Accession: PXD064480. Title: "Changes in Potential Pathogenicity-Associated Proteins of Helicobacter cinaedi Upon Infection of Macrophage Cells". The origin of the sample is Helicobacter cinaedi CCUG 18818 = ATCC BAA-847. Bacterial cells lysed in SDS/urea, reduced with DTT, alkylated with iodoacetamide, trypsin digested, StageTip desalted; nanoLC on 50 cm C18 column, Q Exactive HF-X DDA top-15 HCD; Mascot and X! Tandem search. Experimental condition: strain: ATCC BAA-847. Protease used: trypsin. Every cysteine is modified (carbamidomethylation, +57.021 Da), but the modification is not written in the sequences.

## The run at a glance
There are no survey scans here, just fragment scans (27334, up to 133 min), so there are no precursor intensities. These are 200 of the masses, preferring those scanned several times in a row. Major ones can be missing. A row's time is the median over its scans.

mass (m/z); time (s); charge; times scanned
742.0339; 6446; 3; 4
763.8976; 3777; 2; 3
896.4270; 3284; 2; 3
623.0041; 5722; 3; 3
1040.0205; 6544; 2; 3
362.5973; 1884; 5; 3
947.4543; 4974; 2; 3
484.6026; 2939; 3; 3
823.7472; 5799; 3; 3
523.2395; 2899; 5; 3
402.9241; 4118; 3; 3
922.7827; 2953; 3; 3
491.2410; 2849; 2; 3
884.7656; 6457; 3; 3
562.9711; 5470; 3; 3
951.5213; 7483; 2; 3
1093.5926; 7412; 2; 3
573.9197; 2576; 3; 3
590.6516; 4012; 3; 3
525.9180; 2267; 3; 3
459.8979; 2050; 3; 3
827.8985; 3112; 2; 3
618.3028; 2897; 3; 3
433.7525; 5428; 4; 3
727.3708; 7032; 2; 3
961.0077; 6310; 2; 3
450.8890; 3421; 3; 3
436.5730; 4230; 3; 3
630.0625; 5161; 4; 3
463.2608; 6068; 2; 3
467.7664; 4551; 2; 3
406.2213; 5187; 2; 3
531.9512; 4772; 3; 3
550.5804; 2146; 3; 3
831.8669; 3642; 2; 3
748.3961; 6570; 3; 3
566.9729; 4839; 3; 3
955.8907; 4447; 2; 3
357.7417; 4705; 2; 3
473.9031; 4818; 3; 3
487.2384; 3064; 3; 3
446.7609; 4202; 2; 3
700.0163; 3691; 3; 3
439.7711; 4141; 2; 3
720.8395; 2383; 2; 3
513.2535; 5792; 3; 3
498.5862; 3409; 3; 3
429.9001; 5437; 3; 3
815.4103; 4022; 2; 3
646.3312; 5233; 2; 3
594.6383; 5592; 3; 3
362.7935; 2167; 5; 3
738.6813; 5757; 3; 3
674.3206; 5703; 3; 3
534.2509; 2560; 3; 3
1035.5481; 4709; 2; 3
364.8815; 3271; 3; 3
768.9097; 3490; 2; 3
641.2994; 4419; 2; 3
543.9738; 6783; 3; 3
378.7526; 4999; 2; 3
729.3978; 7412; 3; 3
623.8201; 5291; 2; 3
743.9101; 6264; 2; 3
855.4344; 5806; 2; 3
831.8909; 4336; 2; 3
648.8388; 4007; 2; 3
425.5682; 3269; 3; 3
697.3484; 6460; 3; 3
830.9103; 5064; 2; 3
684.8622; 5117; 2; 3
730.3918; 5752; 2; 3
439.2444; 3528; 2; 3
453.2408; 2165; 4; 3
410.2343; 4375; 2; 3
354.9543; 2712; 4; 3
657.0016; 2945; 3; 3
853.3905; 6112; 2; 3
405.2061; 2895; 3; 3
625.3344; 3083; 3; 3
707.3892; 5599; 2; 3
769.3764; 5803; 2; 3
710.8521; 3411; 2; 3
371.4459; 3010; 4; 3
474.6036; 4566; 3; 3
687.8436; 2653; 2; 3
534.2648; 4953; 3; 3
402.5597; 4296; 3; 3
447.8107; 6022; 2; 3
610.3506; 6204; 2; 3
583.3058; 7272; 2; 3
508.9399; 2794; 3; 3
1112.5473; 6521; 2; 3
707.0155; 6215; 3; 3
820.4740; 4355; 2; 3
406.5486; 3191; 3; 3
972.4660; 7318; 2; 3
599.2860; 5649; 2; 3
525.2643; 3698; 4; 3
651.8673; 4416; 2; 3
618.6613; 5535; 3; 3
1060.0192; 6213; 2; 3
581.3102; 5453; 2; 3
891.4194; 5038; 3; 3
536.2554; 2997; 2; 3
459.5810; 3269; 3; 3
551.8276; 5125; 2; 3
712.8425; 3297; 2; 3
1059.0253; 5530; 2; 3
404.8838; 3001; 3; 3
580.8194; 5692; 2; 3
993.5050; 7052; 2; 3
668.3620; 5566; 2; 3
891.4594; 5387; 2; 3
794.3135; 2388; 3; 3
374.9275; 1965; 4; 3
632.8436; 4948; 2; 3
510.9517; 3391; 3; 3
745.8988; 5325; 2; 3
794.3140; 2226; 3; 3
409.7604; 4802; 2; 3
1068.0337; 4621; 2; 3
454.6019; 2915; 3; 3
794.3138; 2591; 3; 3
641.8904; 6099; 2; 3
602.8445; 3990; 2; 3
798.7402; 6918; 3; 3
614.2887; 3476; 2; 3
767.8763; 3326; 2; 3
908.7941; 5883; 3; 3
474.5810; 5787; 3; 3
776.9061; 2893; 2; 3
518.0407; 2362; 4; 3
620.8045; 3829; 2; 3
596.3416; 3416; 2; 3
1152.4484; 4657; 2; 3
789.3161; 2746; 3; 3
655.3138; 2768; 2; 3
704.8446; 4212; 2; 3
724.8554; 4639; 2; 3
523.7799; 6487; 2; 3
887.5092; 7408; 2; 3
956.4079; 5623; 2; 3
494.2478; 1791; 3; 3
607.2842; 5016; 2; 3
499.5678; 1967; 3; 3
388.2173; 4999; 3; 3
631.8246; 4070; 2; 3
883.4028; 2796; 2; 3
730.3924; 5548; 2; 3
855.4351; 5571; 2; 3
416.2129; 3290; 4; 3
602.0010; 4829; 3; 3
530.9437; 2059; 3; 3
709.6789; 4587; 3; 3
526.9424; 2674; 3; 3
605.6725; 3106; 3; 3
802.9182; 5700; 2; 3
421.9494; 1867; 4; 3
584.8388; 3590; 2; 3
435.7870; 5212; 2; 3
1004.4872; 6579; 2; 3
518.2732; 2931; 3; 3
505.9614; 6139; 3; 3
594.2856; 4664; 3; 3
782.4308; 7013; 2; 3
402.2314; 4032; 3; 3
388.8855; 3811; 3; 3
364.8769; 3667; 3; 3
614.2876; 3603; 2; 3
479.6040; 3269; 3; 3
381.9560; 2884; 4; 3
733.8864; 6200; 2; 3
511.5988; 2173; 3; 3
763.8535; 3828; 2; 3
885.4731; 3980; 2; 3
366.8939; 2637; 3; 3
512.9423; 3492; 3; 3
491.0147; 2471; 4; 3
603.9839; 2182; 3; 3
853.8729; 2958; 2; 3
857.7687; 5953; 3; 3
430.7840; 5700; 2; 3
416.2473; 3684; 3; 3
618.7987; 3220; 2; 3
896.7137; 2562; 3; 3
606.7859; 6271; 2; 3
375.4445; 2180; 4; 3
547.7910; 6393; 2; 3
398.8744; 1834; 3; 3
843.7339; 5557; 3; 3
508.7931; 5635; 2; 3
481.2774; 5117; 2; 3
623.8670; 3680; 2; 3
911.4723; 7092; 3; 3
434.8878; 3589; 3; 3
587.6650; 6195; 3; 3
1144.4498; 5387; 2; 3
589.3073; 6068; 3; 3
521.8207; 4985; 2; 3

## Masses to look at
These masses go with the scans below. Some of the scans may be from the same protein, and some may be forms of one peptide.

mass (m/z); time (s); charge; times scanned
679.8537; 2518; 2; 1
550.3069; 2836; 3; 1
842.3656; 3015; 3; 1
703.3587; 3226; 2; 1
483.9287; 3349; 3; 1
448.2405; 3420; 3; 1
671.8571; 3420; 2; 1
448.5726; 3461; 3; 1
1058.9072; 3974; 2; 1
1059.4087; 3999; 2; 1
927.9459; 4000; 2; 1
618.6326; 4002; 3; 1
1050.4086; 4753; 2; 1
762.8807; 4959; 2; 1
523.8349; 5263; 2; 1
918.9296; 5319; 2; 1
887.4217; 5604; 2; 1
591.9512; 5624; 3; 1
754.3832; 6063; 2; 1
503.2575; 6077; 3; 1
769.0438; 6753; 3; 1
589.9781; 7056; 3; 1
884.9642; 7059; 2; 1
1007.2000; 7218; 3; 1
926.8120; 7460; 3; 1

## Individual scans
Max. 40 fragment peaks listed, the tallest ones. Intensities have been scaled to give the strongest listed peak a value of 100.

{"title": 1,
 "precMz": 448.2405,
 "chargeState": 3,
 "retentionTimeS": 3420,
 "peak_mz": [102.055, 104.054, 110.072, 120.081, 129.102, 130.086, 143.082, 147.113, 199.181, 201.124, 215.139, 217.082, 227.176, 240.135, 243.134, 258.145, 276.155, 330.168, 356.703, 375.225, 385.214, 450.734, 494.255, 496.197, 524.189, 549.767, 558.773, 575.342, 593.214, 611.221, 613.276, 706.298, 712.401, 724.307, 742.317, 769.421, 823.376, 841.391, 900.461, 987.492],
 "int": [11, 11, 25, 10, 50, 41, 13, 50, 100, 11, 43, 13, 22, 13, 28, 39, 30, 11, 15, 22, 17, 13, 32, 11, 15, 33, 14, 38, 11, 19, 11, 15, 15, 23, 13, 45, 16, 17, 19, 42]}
Assignments: 102.055 [imm. E], 104.054 [imm. M], 110.072 [imm. H], 129.102 [y1-18], 130.086 [y1-17], 147.113 [y1], 199.181 [a2], 201.124 [internal SI], 215.139 [internal LE-28], 217.082 [internal ES], 227.176 [b2], 243.134 [internal LE], 258.145 [y2-18], 276.155 [y2], 330.168 [internal LES], 356.703 [y6(2+)], 375.225 [y3], 385.214 [y7(2+)], 450.734 [y8(2+)], 494.255 [y9(2+)], 549.767 [y10-18(2+)], 558.773 [y10(2+)], 575.342 [y5], 712.401 [y6], 769.421 [y7], 900.461 [y8], 987.492 [y9]
Putative IDs:
- ILESMGHSIVEK, 99%
From: Glutamyl-tRNA(Gln) amidotransferase subunit A (gatA, A0AAI8MKQ4)

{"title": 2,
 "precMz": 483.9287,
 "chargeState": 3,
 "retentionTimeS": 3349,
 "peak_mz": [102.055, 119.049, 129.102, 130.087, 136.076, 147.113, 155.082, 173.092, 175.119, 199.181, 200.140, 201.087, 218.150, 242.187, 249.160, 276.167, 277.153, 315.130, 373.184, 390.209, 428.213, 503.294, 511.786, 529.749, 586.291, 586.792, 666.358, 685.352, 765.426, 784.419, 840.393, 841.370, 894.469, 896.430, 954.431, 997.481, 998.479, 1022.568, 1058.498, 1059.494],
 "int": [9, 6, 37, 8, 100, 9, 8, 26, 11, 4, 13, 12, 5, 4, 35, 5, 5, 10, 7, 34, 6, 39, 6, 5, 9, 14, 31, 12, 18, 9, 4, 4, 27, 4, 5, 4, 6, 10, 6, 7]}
Assignments: 102.055 [imm. E], 136.076 [imm. Y], 173.092 [a2], 175.119 [y1], 201.087 [b2], 242.187 [internal LK], 249.160 [internal YL-28], 276.167 [y2], 277.153 [internal YL], 315.130 [b3], 373.184 [y3-17], 390.209 [y3], 428.213 [b4], 503.294 [y4], 511.786 [y8(2+)], 666.358 [y5], 685.352 [b6], 765.426 [y6], 784.419 [b7], 894.469 [y7], 1022.568 [y8]
Putative IDs:
- AENLKEVYLNTR, 99%
From: Glutamyl-tRNA(Gln) amidotransferase subunit A (gatA, A0AAI8MKQ4)

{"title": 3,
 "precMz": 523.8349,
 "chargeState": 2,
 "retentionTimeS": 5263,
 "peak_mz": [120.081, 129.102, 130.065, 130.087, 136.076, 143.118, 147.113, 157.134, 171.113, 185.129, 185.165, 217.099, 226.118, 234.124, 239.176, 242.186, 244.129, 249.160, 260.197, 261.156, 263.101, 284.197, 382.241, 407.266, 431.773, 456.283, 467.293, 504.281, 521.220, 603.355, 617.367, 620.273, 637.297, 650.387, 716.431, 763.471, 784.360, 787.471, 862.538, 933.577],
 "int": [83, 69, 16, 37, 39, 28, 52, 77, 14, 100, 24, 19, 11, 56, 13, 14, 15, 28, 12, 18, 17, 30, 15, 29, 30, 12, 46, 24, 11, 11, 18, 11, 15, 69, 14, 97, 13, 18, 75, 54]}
Assignments: 120.081 [imm. F], 129.102 [y1-18], 130.087 [y1-17], 143.118 [internal AV-28], 147.113 [y1], 157.134 [a2], 171.113 [internal AV], 185.129 [b2], 242.186 [y2-18], 244.129 [internal KD], 260.197 [y2], 263.101 [internal DF], 284.197 [b3], 382.241 [y6(2+)], 407.266 [y3], 431.773 [y7(2+)], 456.283 [internal VLKD], 467.293 [y8(2+)], 504.281 [y4-18], 650.387 [y5], 763.471 [y6], 787.471 [b7], 862.538 [y7], 933.577 [y8]
Putative IDs:
- IAVLKDFLK, 99%
From: Glutamyl-tRNA(Gln) amidotransferase subunit A (gatA, A0AAI8MKQ4)

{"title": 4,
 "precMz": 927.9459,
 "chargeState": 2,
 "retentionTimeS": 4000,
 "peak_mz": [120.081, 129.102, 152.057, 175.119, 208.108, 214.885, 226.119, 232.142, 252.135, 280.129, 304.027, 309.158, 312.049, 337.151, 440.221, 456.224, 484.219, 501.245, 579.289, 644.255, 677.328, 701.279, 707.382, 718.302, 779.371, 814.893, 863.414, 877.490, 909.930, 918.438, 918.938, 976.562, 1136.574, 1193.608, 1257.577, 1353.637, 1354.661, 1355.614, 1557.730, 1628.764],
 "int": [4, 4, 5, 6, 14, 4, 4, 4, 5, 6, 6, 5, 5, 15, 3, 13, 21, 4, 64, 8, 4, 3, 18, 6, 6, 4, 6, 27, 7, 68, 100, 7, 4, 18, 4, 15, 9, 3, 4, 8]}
Assignments: 120.081 [imm. F], 175.119 [y1], 208.108 [b2-18], 226.119 [b2], 232.142 [y2], 280.129 [b3-17], 337.151 [b4-17], 484.219 [b5-17], 501.245 [b5], 579.289 [y5], 644.255 [b6-17], 677.328 [y12(2+)], 701.279 [b7-17], 707.382 [y6], 718.302 [b7], 779.371 [y14(2+)], 814.893 [y15(2+)], 863.414 [y16(2+)], 877.490 [y8], 918.438 [precursor-18(2+)], 918.938 [precursor-17(2+)], 976.562 [y9], 1136.574 [y10], 1193.608 [y11], 1257.577 [b12-18], 1353.637 [y12], 1354.661 [b13-18], 1355.614 [b13-17], 1557.730 [y14], 1628.764 [y15]
Putative IDs:
- QPAGFCGCVGLKPSYGR via the M+1 peak, 99%
From: Glutamyl-tRNA(Gln) amidotransferase subunit A (gatA, A0AAI8MKQ4)

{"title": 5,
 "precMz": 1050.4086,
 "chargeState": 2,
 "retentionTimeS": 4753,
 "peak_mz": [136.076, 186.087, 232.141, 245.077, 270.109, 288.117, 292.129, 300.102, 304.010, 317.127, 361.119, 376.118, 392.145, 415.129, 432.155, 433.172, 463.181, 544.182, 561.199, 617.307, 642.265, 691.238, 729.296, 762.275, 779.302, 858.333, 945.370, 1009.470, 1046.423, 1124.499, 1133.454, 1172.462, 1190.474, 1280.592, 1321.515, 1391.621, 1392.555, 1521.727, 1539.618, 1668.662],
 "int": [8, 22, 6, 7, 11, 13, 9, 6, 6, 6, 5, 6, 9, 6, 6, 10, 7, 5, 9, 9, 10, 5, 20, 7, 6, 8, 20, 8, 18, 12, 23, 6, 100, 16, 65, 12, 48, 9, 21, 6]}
Assignments: 136.076 [imm. Y], 186.087 [b2], 232.141 [y2], 245.077 [internal DE], 300.102 [b3-17], 317.127 [b3], 361.119 [internal NMD], 376.118 [internal MDE], 392.145 [internal DEF], 415.129 [b4-17], 432.155 [b4], 463.181 [internal DEFA], 561.199 [b5], 642.265 [y5], 691.238 [b6-17], 729.296 [y6], 762.275 [b7-17], 779.302 [b7], 858.333 [y7], 945.370 [y8], 1046.423 [y9], 1133.454 [y10], 1172.462 [y11-18], 1190.474 [y11], 1321.515 [y12], 1392.555 [y13], 1539.618 [y14], 1668.662 [y15]
Putative IDs:
- ANMDEFAMGSTSESSCYGR, 99%
From: Glutamyl-tRNA(Gln) amidotransferase subunit A (gatA, A0AAI8MKQ4)

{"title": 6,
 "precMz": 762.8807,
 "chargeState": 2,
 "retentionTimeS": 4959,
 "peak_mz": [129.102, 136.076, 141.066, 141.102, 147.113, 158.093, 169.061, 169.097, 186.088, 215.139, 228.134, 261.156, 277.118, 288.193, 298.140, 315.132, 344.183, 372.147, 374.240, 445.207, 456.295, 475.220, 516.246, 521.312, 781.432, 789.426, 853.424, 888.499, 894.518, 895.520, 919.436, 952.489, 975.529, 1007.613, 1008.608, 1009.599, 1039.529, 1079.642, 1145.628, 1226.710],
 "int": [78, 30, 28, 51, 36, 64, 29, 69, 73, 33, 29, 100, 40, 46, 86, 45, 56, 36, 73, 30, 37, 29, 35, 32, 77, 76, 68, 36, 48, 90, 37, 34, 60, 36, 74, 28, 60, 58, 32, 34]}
Assignments: 129.102 [y1-18], 147.113 [y1], 158.093 [a2], 169.061 [b2-17], 186.088 [b2], 228.134 [internal IGG], 261.156 [y3], 315.132 [b3], 372.147 [b4], 374.240 [y4], 521.312 [y5], 789.426 [y8-64], 853.424 [y8], 888.499 [y9-64], 952.489 [y9], 975.529 [y10-64], 1039.529 [y10], 1145.628 [y12-64]
Putative IDs:
- NAEGLSVGM[+15.9949]QFIGGK via the M+1 peak, 99%
From: Glutamyl-tRNA(Gln) amidotransferase subunit A (gatA, A0AAI8MKQ4)

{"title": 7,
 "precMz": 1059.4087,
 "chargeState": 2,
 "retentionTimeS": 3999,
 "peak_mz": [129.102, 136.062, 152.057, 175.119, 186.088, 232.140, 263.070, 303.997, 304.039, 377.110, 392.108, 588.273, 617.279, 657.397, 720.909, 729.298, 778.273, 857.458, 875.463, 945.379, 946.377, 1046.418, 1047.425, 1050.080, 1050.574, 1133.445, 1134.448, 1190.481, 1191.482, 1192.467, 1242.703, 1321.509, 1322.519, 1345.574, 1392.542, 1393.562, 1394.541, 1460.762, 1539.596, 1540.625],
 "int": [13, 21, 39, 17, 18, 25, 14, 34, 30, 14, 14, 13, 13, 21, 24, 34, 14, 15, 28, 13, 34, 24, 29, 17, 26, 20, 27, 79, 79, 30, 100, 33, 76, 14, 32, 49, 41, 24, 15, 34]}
Assignments: 175.119 [y1], 186.088 [b2], 232.140 [y2], 377.110 [internal NM[+15.9949]D], 729.298 [y6], 778.273 [b7-17], 945.379 [y8], 946.377 [y8 M+1], 1046.418 [y9], 1047.425 [y9 M+1], 1133.445 [y10], 1134.448 [y10 M+1], 1190.481 [y11], 1191.482 [y11 M+1], 1321.509 [y12], 1322.519 [y12 M+1], 1392.542 [y13], 1539.596 [y14]
Putative IDs:
- ANM[+15.9949]DEFAMGSTSESSCYGR via the M+2 peak, 99%
From: Glutamyl-tRNA(Gln) amidotransferase subunit A (gatA, A0AAI8MKQ4)

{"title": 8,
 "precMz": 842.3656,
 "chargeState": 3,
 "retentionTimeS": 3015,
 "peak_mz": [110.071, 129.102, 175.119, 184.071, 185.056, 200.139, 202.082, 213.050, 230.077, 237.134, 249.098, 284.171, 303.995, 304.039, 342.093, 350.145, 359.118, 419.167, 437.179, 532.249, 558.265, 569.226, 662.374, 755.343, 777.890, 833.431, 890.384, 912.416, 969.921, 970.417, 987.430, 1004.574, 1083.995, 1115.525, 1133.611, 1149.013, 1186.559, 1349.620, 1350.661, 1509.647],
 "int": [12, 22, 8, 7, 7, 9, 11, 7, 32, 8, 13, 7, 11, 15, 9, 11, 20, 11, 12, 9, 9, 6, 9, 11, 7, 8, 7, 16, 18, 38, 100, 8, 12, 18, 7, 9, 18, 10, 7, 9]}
Assignments: no ion series assigned
Putative IDs: unknown

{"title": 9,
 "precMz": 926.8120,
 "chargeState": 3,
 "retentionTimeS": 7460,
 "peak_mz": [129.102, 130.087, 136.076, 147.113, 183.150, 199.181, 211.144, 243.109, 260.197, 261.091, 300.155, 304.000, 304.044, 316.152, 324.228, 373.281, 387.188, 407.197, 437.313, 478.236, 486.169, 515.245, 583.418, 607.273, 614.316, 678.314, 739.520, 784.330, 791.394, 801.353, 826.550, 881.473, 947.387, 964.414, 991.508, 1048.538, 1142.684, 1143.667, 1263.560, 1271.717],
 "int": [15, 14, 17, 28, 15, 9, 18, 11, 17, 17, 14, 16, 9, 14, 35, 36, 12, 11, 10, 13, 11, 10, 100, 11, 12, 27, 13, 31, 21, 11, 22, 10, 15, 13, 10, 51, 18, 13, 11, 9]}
Assignments: 129.102 [y1-18], 130.087 [y1-17], 136.076 [imm. Y], 147.113 [y1], 183.150 [internal PI-28], 211.144 [internal PI], 243.109 [b2], 260.197 [y2], 261.091 [internal ME], 300.155 [internal IGE], 324.228 [internal PIL], 373.281 [y3], 437.313 [internal PILI], 486.169 [b4-17], 583.418 [y5], 739.520 [y7], 784.330 [b7-17], 801.353 [b7], 826.550 [y8], 947.387 [b8-17], 964.414 [b8], 1142.684 [y11], 1263.560 [b11], 1271.717 [y12]
Putative IDs:
- QNMELNAYIGEIMESQTSGVPILIK, 99%
From: Glutamyl-tRNA(Gln) amidotransferase subunit A (gatA, A0AAI8MKQ4)

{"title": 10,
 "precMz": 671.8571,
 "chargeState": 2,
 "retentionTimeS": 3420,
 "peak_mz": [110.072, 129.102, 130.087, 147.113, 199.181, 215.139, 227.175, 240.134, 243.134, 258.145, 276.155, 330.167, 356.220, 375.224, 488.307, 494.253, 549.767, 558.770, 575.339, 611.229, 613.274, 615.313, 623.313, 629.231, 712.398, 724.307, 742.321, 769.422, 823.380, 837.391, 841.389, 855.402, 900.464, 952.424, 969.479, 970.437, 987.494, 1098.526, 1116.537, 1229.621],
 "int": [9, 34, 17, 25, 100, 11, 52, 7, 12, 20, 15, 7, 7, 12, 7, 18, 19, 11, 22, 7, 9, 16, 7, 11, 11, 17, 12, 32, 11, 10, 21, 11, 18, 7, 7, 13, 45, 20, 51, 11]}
Same neutral mass as scan 1, in a different charge state and at about the same time. The peaks in common include scan 1's y3, y5, y6, y7, y8, y9, y9(2+) and y10(2+).
Assignments: 110.072 [imm. H], 129.102 [y1-18], 130.087 [y1-17], 147.113 [y1], 199.181 [a2], 215.139 [internal LE-28], 227.175 [b2], 243.134 [internal LE], 258.145 [y2-18], 276.155 [y2], 330.167 [internal LES], 356.220 [b3], 375.224 [y3], 488.307 [y4], 494.253 [y9(2+)], 549.767 [y10-18(2+)], 558.770 [y10(2+)], 575.339 [y5], 615.313 [y11(2+)], 712.398 [y6], 769.422 [y7], 837.391 [b8-18], 855.402 [b8], 900.464 [y8], 969.479 [y9-18], 987.494 [y9], 1098.526 [y10-18], 1116.537 [y10], 1229.621 [y11]
Putative IDs:
- ILESMGHSIVEK, 99%
From: Glutamyl-tRNA(Gln) amidotransferase subunit A (gatA, A0AAI8MKQ4)

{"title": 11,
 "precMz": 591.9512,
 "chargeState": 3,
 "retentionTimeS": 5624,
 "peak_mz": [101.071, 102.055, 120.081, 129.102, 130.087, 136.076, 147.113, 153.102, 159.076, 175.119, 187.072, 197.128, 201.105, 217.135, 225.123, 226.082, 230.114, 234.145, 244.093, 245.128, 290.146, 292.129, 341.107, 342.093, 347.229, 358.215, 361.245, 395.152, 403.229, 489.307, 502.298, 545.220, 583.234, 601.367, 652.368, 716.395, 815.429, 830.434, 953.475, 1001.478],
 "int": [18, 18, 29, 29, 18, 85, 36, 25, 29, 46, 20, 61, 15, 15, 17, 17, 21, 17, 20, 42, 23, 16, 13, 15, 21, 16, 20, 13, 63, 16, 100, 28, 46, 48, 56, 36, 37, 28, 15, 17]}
Assignments: 101.071 [imm. Q], 102.055 [imm. E], 129.102 [y1-18], 130.087 [y1-17], 136.076 [imm. Y], 147.113 [y1], 159.076 [a2], 187.072 [b2], 361.245 [y3], 489.307 [y4], 545.220 [b5], 652.368 [y5], 815.429 [y6]
Putative IDs:
- DATQEVQDAYYQTIK via the M+1 peak, 99%
From: Glutamyl-tRNA(Gln) amidotransferase subunit A (gatA, A0AAI8MKQ4)

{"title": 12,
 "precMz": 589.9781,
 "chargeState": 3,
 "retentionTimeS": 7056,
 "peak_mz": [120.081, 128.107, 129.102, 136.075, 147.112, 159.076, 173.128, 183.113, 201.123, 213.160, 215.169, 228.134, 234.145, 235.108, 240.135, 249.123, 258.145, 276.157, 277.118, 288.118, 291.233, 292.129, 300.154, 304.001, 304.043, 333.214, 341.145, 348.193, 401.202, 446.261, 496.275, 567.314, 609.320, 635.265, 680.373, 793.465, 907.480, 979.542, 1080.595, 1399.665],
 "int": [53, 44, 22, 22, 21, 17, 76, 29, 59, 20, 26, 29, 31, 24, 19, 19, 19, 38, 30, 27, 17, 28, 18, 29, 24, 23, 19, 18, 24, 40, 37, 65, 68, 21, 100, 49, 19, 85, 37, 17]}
Assignments: 120.081 [imm. F], 129.102 [y1-18], 136.075 [imm. Y], 147.112 [y1], 249.123 [a2], 258.145 [y2-18], 276.157 [y2], 277.118 [b2], 292.129 [internal AYG], 300.154 [internal GLE], 348.193 [internal IAY], 446.261 [y4], 609.320 [y5], 635.265 [b5], 680.373 [y6], 907.480 [y8]
Putative IDs:
- FEEQTILNIAYGLEK, 99%
From: Glutamyl-tRNA(Gln) amidotransferase subunit A (gatA, A0AAI8MKQ4)

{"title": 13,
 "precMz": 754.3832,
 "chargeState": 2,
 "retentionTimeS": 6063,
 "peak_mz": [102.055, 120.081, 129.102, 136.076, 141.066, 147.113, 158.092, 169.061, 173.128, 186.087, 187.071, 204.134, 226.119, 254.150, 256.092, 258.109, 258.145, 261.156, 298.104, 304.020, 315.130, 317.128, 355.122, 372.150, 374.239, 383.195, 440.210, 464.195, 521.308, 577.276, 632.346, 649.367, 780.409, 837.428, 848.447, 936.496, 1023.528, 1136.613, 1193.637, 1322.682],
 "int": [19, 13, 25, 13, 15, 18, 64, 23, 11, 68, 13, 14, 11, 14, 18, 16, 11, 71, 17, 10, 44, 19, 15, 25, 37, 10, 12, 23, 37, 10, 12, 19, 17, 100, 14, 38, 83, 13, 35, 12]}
Assignments: 102.055 [imm. E], 120.081 [imm. F], 129.102 [y1-18], 147.113 [y1], 158.092 [a2], 169.061 [b2-17], 186.087 [b2], 187.071 [internal EG], 204.134 [y2], 258.109 [internal AEG], 258.145 [internal GLS], 261.156 [y3], 298.104 [b3-17], 315.130 [b3], 317.128 [internal GMQ], 355.122 [b4-17], 372.150 [b4], 374.239 [y4], 464.195 [internal GMQF], 521.308 [y5], 632.346 [y6-17], 649.367 [y6], 780.409 [y7], 837.428 [y8], 936.496 [y9], 1023.528 [y10], 1136.613 [y11], 1193.637 [y12], 1322.682 [y13]
Putative IDs:
- NAEGLSVGMQFIGGK, 99%
From: Glutamyl-tRNA(Gln) amidotransferase subunit A (gatA, A0AAI8MKQ4)

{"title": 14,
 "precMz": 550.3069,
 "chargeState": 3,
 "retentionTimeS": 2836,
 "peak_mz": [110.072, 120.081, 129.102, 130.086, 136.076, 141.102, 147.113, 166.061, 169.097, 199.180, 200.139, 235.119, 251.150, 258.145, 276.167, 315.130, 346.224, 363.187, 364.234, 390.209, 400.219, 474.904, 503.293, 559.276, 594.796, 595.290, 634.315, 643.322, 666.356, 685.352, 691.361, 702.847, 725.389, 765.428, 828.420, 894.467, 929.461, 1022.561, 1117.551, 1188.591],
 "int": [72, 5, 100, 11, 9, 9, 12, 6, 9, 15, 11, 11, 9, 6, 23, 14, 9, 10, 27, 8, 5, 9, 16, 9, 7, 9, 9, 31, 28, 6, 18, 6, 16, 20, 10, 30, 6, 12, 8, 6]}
Against scan 2, this peptide measures about 199.13 Da heavier. Recurring here: that scan's y2, y3, y4, y5, y6, y7 and y8. Shifted by that mass: scan 2's b2 to 400.219 (b4 here).
Assignments: 136.076 [imm. Y], 200.139 [b2], 276.167 [y2], 315.130 [internal AEN], 390.209 [y3], 400.219 [b4], 503.293 [y4], 666.356 [y5], 725.389 [y12(2+)], 765.428 [y6], 894.467 [y7], 1022.561 [y8]
Putative IDs:
- AKAENLKEVYLNTR, 99%
From: Glutamyl-tRNA(Gln) amidotransferase subunit A (gatA, A0AAI8MKQ4)

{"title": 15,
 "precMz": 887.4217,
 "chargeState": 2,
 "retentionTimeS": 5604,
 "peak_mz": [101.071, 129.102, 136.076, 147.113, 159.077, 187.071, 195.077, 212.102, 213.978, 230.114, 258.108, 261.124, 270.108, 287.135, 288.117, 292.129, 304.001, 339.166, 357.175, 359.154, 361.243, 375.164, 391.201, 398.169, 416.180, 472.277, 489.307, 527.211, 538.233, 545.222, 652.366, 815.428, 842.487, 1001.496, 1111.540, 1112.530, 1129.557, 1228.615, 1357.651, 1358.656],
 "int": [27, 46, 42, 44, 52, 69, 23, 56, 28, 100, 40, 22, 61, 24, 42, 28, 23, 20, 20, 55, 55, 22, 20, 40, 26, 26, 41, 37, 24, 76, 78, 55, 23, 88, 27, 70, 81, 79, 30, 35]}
Assignments: 101.071 [imm. Q], 129.102 [y1-18], 136.076 [imm. Y], 147.113 [y1], 159.077 [a2], 187.071 [b2], 212.102 [internal TQ-18], 230.114 [internal TQ], 258.108 [internal QE], 270.108 [b3-18], 288.117 [b3], 292.129 [internal YQ], 339.166 [internal QEV-18], 357.175 [internal QEV], 359.154 [internal TQE], 361.243 [y3], 398.169 [b4-18], 416.180 [b4], 472.277 [y4-17], 489.307 [y4], 527.211 [b5-18], 545.222 [b5], 652.366 [y5], 815.428 [y6], 1001.496 [y8], 1111.540 [y9-18], 1112.530 [y9-17], 1129.557 [y9], 1228.615 [y10], 1357.651 [y11], 1358.656 [y11 M+1]
Putative IDs:
- DATQEVQDAYYQTIK via the M+1 peak, 99%
From: Glutamyl-tRNA(Gln) amidotransferase subunit A (gatA, A0AAI8MKQ4)

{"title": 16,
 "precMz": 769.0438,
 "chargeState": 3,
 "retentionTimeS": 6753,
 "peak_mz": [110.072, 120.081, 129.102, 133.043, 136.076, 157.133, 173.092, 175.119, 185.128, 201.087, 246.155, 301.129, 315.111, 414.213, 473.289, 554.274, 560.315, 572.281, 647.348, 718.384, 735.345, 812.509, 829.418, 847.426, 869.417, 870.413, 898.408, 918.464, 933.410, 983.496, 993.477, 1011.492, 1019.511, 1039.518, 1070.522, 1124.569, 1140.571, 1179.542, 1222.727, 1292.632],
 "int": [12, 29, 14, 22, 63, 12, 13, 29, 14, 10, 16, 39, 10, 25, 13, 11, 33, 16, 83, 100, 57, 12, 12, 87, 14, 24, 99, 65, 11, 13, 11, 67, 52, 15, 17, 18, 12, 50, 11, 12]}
Assignments: 110.072 [imm. H], 133.043 [imm. C(cam)], 136.076 [imm. Y], 157.133 [internal LA-28], 173.092 [internal TA], 175.119 [y1], 185.128 [internal LA], 201.087 [internal AE], 246.155 [y2], 301.129 [b2], 414.213 [b3], 554.274 [b5-18], 560.315 [y5], 572.281 [b5], 647.348 [y6], 718.384 [y7], 735.345 [b6], 829.418 [y8-18], 847.426 [y8], 870.413 [a7], 898.408 [b7], 918.464 [y9], 983.496 [a8], 993.477 [b8-18], 1011.492 [b8], 1019.511 [y10], 1070.522 [y19(2+)], 1124.569 [b9], 1179.542 [y11], 1292.632 [y12]
Putative IDs:
- YHISAYYIICTAEASSNLAR via the M+2 peak, 99%
From: Glutamyl-tRNA(Gln) amidotransferase subunit A (gatA, A0AAI8MKQ4)

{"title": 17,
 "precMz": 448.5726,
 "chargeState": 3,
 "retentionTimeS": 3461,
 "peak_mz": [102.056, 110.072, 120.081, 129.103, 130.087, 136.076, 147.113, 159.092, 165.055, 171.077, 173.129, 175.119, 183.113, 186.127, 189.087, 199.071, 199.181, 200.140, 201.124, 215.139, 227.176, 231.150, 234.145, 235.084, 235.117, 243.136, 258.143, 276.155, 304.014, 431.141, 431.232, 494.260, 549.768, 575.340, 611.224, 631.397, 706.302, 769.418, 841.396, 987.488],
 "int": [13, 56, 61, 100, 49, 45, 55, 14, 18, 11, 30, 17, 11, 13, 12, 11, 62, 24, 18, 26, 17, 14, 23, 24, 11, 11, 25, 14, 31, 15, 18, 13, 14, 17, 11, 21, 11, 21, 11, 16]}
Assignments: 102.056 [imm. E], 110.072 [imm. H], 129.103 [y1-18], 130.087 [y1-17], 147.113 [y1], 199.181 [a2], 227.176 [b2], 258.143 [y2-18], 276.155 [y2], 549.768 [y10-18(2+)], 575.340 [y5], 769.418 [y7], 987.488 [y9]
Putative IDs:
- ILESMGHSIVEK via the M+1 peak, 99%
From: Glutamyl-tRNA(Gln) amidotransferase subunit A (gatA, A0AAI8MKQ4)

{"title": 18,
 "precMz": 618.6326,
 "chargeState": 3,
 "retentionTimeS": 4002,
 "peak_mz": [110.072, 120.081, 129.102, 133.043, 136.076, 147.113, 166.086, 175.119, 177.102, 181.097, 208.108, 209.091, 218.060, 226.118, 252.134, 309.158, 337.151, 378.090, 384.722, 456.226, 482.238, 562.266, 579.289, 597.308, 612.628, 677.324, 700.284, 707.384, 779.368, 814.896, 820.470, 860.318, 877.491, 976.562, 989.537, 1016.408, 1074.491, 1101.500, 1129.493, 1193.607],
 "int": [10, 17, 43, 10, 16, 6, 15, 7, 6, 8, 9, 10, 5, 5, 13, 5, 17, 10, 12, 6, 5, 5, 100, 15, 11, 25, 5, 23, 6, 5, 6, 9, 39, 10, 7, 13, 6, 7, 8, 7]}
Assignments: 120.081 [imm. F], 133.043 [imm. C(cam)], 136.076 [imm. Y], 175.119 [y1], 208.108 [b2-18], 209.091 [b2-17], 218.060 [internal CG], 226.118 [b2], 337.151 [b4-17], 378.090 [internal CGC], 482.238 [y4], 562.266 [y5-17], 579.289 [y5], 597.308 [y11(2+)], 612.628 [precursor-18(3+)], 677.324 [y12(2+)], 700.284 [b7-18], 707.384 [y6], 779.368 [y14(2+)], 814.896 [y15(2+)], 820.470 [y7], 860.318 [b8-18], 877.491 [y8], 976.562 [y9], 1016.408 [b10-18], 1129.493 [b11-18], 1193.607 [y11]
Putative IDs:
- QPAGFCGCVGLKPSYGR, 99%
From: Glutamyl-tRNA(Gln) amidotransferase subunit A (gatA, A0AAI8MKQ4)

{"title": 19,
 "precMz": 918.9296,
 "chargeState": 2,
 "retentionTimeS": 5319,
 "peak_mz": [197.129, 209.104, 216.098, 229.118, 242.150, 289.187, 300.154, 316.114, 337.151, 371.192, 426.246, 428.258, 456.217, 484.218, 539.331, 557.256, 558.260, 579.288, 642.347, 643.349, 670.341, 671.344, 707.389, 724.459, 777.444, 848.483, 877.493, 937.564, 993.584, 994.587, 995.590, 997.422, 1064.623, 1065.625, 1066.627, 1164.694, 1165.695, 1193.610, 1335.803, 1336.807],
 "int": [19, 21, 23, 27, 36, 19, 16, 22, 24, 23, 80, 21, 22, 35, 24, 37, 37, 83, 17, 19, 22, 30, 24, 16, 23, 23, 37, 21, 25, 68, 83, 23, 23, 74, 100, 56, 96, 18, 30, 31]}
Relative to scan 18, this peptide measures about 17.03 Da lighter. The peaks in common include that scan's y5, y6, y8 and y11.
Assignments: 337.151 [b4], 484.218 [b5], 579.288 [y5], 707.389 [y6], 877.493 [y8], 1193.610 [y11]
Putative IDs:
- [-17.0265]-QPAGFCGCVGLKPSYGR, 90%
From: Glutamyl-tRNA(Gln) amidotransferase subunit A (gatA, A0AAI8MKQ4)

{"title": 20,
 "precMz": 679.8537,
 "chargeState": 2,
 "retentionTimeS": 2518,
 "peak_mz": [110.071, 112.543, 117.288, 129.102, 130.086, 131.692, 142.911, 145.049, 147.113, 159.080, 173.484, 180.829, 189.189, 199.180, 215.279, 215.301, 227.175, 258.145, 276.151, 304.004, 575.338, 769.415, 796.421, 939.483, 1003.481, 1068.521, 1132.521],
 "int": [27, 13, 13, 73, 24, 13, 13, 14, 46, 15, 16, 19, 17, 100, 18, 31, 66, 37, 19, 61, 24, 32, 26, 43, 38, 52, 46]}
Relative to scan 1, this peptide measures about 15.99 Da heavier. The peaks in common include that scan's b2, y1, y2, y5 and y7. Moved by the same mass: scan 1's y9 to 1003.481.
Assignments: 110.071 [imm. H], 129.102 [y1-18], 130.086 [y1-17], 147.113 [y1], 199.180 [a2], 227.175 [b2], 258.145 [y2-18], 276.151 [y2], 575.338 [y5], 769.415 [y7], 939.483 [y9-64], 1003.481 [y9], 1068.521 [y10-64], 1132.521 [y10]
Putative IDs:
- ILESM[+15.9949]GHSIVEK, 99%
From: Glutamyl-tRNA(Gln) amidotransferase subunit A (gatA, A0AAI8MKQ4)

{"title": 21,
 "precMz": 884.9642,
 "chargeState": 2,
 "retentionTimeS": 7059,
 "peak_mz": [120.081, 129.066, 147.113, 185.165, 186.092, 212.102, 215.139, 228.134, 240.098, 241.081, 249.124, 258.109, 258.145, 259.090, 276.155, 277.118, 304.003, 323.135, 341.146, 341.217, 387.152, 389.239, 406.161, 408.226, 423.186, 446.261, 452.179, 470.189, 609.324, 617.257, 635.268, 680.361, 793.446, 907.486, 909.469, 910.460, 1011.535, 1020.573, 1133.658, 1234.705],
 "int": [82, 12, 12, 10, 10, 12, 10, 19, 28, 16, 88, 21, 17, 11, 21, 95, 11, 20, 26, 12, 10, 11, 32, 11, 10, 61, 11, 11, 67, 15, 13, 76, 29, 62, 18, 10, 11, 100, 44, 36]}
Assignments: 120.081 [imm. F], 147.113 [y1], 215.139 [internal TI], 228.134 [internal LN], 240.098 [internal EQ-18], 241.081 [internal EE-18], 249.124 [a2], 258.109 [internal EQ], 258.145 [y2-18], 259.090 [internal EE], 276.155 [y2], 277.118 [b2], 341.217 [internal ILN], 387.152 [internal EEQ], 389.239 [y3], 406.161 [b3], 446.261 [y4], 609.324 [y5], 617.257 [b5-18], 635.268 [b5], 680.361 [y6], 793.446 [y7], 907.486 [y8], 1020.573 [y9], 1133.658 [y10], 1234.705 [y11]
Putative IDs:
- FEEQTILNIAYGLEK via the M+1 peak, 99%
From: Glutamyl-tRNA(Gln) amidotransferase subunit A (gatA, A0AAI8MKQ4)

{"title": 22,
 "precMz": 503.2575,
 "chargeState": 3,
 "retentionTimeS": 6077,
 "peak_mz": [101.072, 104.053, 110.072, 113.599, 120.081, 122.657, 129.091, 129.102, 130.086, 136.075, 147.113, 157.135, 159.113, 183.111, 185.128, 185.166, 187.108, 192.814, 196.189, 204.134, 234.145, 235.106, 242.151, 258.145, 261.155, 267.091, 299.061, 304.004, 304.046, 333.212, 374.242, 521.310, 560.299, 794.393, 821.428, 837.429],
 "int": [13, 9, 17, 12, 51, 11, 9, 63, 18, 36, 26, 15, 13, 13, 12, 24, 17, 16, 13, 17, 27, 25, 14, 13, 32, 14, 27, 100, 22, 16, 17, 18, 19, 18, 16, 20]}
The same neutral mass as scan 13, in a different charge state and at about the same time. The peaks in common include scan 13's y1, y2, y3, y4, y5 and y8.
Assignments: 101.072 [imm. Q], 104.053 [imm. M], 120.081 [imm. F], 129.102 [y1-18], 130.086 [y1-17], 147.113 [y1], 187.108 [y2-17], 204.134 [y2], 258.145 [internal GLS], 261.155 [y3], 374.242 [y4], 521.310 [y5], 560.299 [y11-17(2+)], 837.429 [y8]
Putative IDs:
- NAEGLSVGMQFIGGK, 90%
From: Glutamyl-tRNA(Gln) amidotransferase subunit A (gatA, A0AAI8MKQ4)

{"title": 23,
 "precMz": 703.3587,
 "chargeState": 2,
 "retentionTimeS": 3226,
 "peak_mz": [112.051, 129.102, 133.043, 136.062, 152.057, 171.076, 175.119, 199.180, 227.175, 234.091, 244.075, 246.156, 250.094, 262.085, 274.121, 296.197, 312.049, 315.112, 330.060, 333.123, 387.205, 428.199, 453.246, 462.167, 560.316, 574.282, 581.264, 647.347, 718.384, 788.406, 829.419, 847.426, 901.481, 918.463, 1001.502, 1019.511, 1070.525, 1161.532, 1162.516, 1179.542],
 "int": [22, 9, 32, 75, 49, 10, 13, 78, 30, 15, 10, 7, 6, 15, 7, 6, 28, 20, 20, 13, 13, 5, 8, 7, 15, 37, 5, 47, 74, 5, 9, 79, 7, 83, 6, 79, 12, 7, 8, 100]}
Assignments: 133.043 [imm. C(cam)], 175.119 [y1], 199.180 [a2], 227.175 [b2], 234.091 [internal CT-28], 244.075 [internal CT-18], 246.156 [y2], 262.085 [internal CT], 274.121 [internal IC], 315.112 [internal CTA-18], 333.123 [internal CTA], 387.205 [b3], 462.167 [internal CTAE], 560.316 [y5], 581.264 [y11-18(2+)], 647.347 [y6], 718.384 [y7], 829.419 [y8-18], 847.426 [y8], 918.463 [y9], 1001.502 [y10-18], 1019.511 [y10], 1161.532 [y11-18], 1162.516 [y11-17], 1179.542 [y11]
Putative IDs:
- IICTAEASSNLAR, 99%
From: Glutamyl-tRNA(Gln) amidotransferase subunit A (gatA, A0AAI8MKQ4)

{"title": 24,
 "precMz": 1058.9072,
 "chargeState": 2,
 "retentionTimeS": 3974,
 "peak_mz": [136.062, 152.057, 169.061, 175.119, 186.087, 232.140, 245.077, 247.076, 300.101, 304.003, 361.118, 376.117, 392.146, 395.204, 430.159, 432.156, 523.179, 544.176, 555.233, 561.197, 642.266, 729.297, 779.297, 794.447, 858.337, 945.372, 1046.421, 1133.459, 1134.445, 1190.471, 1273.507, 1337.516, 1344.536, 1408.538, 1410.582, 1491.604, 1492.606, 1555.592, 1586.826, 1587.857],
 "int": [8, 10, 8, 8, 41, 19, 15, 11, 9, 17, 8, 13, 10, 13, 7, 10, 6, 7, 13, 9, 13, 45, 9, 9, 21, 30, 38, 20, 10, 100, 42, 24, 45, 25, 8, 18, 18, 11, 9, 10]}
Assignments: 169.061 [b2-17], 175.119 [y1], 186.087 [b2], 232.140 [y2], 245.077 [internal DE], 247.076 [internal MD], 300.101 [b3-17], 361.118 [internal NMD], 376.117 [internal MDE], 392.146 [internal DEF], 395.204 [y3], 432.156 [b4], 544.176 [b5-17], 555.233 [y4], 561.197 [b5], 642.266 [y5], 729.297 [y6], 779.297 [b7], 858.337 [y7], 945.372 [y8], 1046.421 [y9], 1133.459 [y10], 1190.471 [y11], 1273.507 [y12-64], 1337.516 [y12], 1408.538 [y13]
Putative IDs:
- ANMDEFAM[+15.9949]GSTSESSCYGR via the M+1 peak, 99%
From: Glutamyl-tRNA(Gln) amidotransferase subunit A (gatA, A0AAI8MKQ4)

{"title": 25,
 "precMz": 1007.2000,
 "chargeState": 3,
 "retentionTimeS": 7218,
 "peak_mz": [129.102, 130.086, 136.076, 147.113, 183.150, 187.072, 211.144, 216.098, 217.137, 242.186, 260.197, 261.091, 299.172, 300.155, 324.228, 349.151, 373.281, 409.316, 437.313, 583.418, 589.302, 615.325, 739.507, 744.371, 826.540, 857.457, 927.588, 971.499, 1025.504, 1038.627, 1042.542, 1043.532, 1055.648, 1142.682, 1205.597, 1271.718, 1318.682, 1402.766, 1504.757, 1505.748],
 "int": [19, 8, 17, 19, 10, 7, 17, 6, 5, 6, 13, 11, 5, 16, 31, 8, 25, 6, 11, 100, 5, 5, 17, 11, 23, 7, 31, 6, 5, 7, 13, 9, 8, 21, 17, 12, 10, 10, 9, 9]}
Relative to scan 9, this peptide measures about 241.16 Da heavier. Recurring here: scan 9's y1, y2, y3, y5, y7, y8, y11 and y12. Moved by the same mass: that scan's b8 to 1205.597 (b10 here), b11 to 1504.757 (b13 here).
Assignments: 129.102 [y1-18], 130.086 [y1-17], 136.076 [imm. Y], 147.113 [y1], 183.150 [internal PI-28], 187.072 [internal GE], 211.144 [internal PI], 216.098 [internal SQ], 242.186 [b2], 260.197 [y2], 261.091 [internal ME], 299.172 [internal LNA], 300.155 [internal IGE], 324.228 [internal PIL], 349.151 [internal NAY], 373.281 [y3], 437.313 [internal PILI], 583.418 [y5], 615.325 [b5], 739.507 [y7], 744.371 [b6], 826.540 [y8], 857.457 [b7], 927.588 [y9], 971.499 [b8], 1025.504 [b9-17], 1038.627 [y10-17], 1042.542 [b9], 1055.648 [y10], 1142.682 [y11], 1205.597 [b10], 1271.718 [y12], 1318.682 [b11], 1402.766 [y13], 1504.757 [b13], 1505.748 [b13 M+1]
Putative IDs:
- LKQNMELNAYIGEIMESQTSGVPILIK, 99%
From: Glutamyl-tRNA(Gln) amidotransferase subunit A (gatA, A0AAI8MKQ4)

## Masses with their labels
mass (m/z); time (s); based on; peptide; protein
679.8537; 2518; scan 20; ILESM[+15.9949]GHSIVEK; gatA
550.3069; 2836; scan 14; AKAENLKEVYLNTR; gatA
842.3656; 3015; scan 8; not assigned; -
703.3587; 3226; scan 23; IICTAEASSNLAR; gatA
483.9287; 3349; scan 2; AENLKEVYLNTR; gatA
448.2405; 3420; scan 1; ILESMGHSIVEK; gatA
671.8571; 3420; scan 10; ILESMGHSIVEK; gatA
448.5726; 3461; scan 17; ILESMGHSIVEK via the M+1 peak; gatA
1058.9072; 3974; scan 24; ANMDEFAM[+15.9949]GSTSESSCYGR via the M+1 peak; gatA
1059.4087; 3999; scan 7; ANM[+15.9949]DEFAMGSTSESSCYGR via the M+2 peak; gatA
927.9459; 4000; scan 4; QPAGFCGCVGLKPSYGR via the M+1 peak; gatA
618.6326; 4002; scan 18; QPAGFCGCVGLKPSYGR; gatA
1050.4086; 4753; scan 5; ANMDEFAMGSTSESSCYGR; gatA
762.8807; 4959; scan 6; NAEGLSVGM[+15.9949]QFIGGK via the M+1 peak; gatA
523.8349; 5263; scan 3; IAVLKDFLK; gatA
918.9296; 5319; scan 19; [-17.0265]-QPAGFCGCVGLKPSYGR; gatA
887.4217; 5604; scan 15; DATQEVQDAYYQTIK via the M+1 peak; gatA
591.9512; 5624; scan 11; DATQEVQDAYYQTIK via the M+1 peak; gatA
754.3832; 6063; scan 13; NAEGLSVGMQFIGGK; gatA
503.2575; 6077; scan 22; NAEGLSVGMQFIGGK; gatA
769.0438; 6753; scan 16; YHISAYYIICTAEASSNLAR via the M+2 peak; gatA
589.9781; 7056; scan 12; FEEQTILNIAYGLEK; gatA
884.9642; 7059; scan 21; FEEQTILNIAYGLEK via the M+1 peak; gatA
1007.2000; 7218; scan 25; LKQNMELNAYIGEIMESQTSGVPILIK; gatA
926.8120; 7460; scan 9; QNMELNAYIGEIMESQTSGVPILIK; gatA

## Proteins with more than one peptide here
- Scans 1, 2, 3, 4, 5, 6, 7, 9, 10, 11, 12, 13, 14, 15, 16, 17, 18, 19, 20, 21, 22, 23, 24 and 25: 13 peptides of Glutamyl-tRNA(Gln) amidotransferase subunit A (gatA, A0AAI8MKQ4). These scans cover residues 26-52, 95-113, 154-170, 233-268, 275-294, 304-317 and 415-444 of its 448 residues.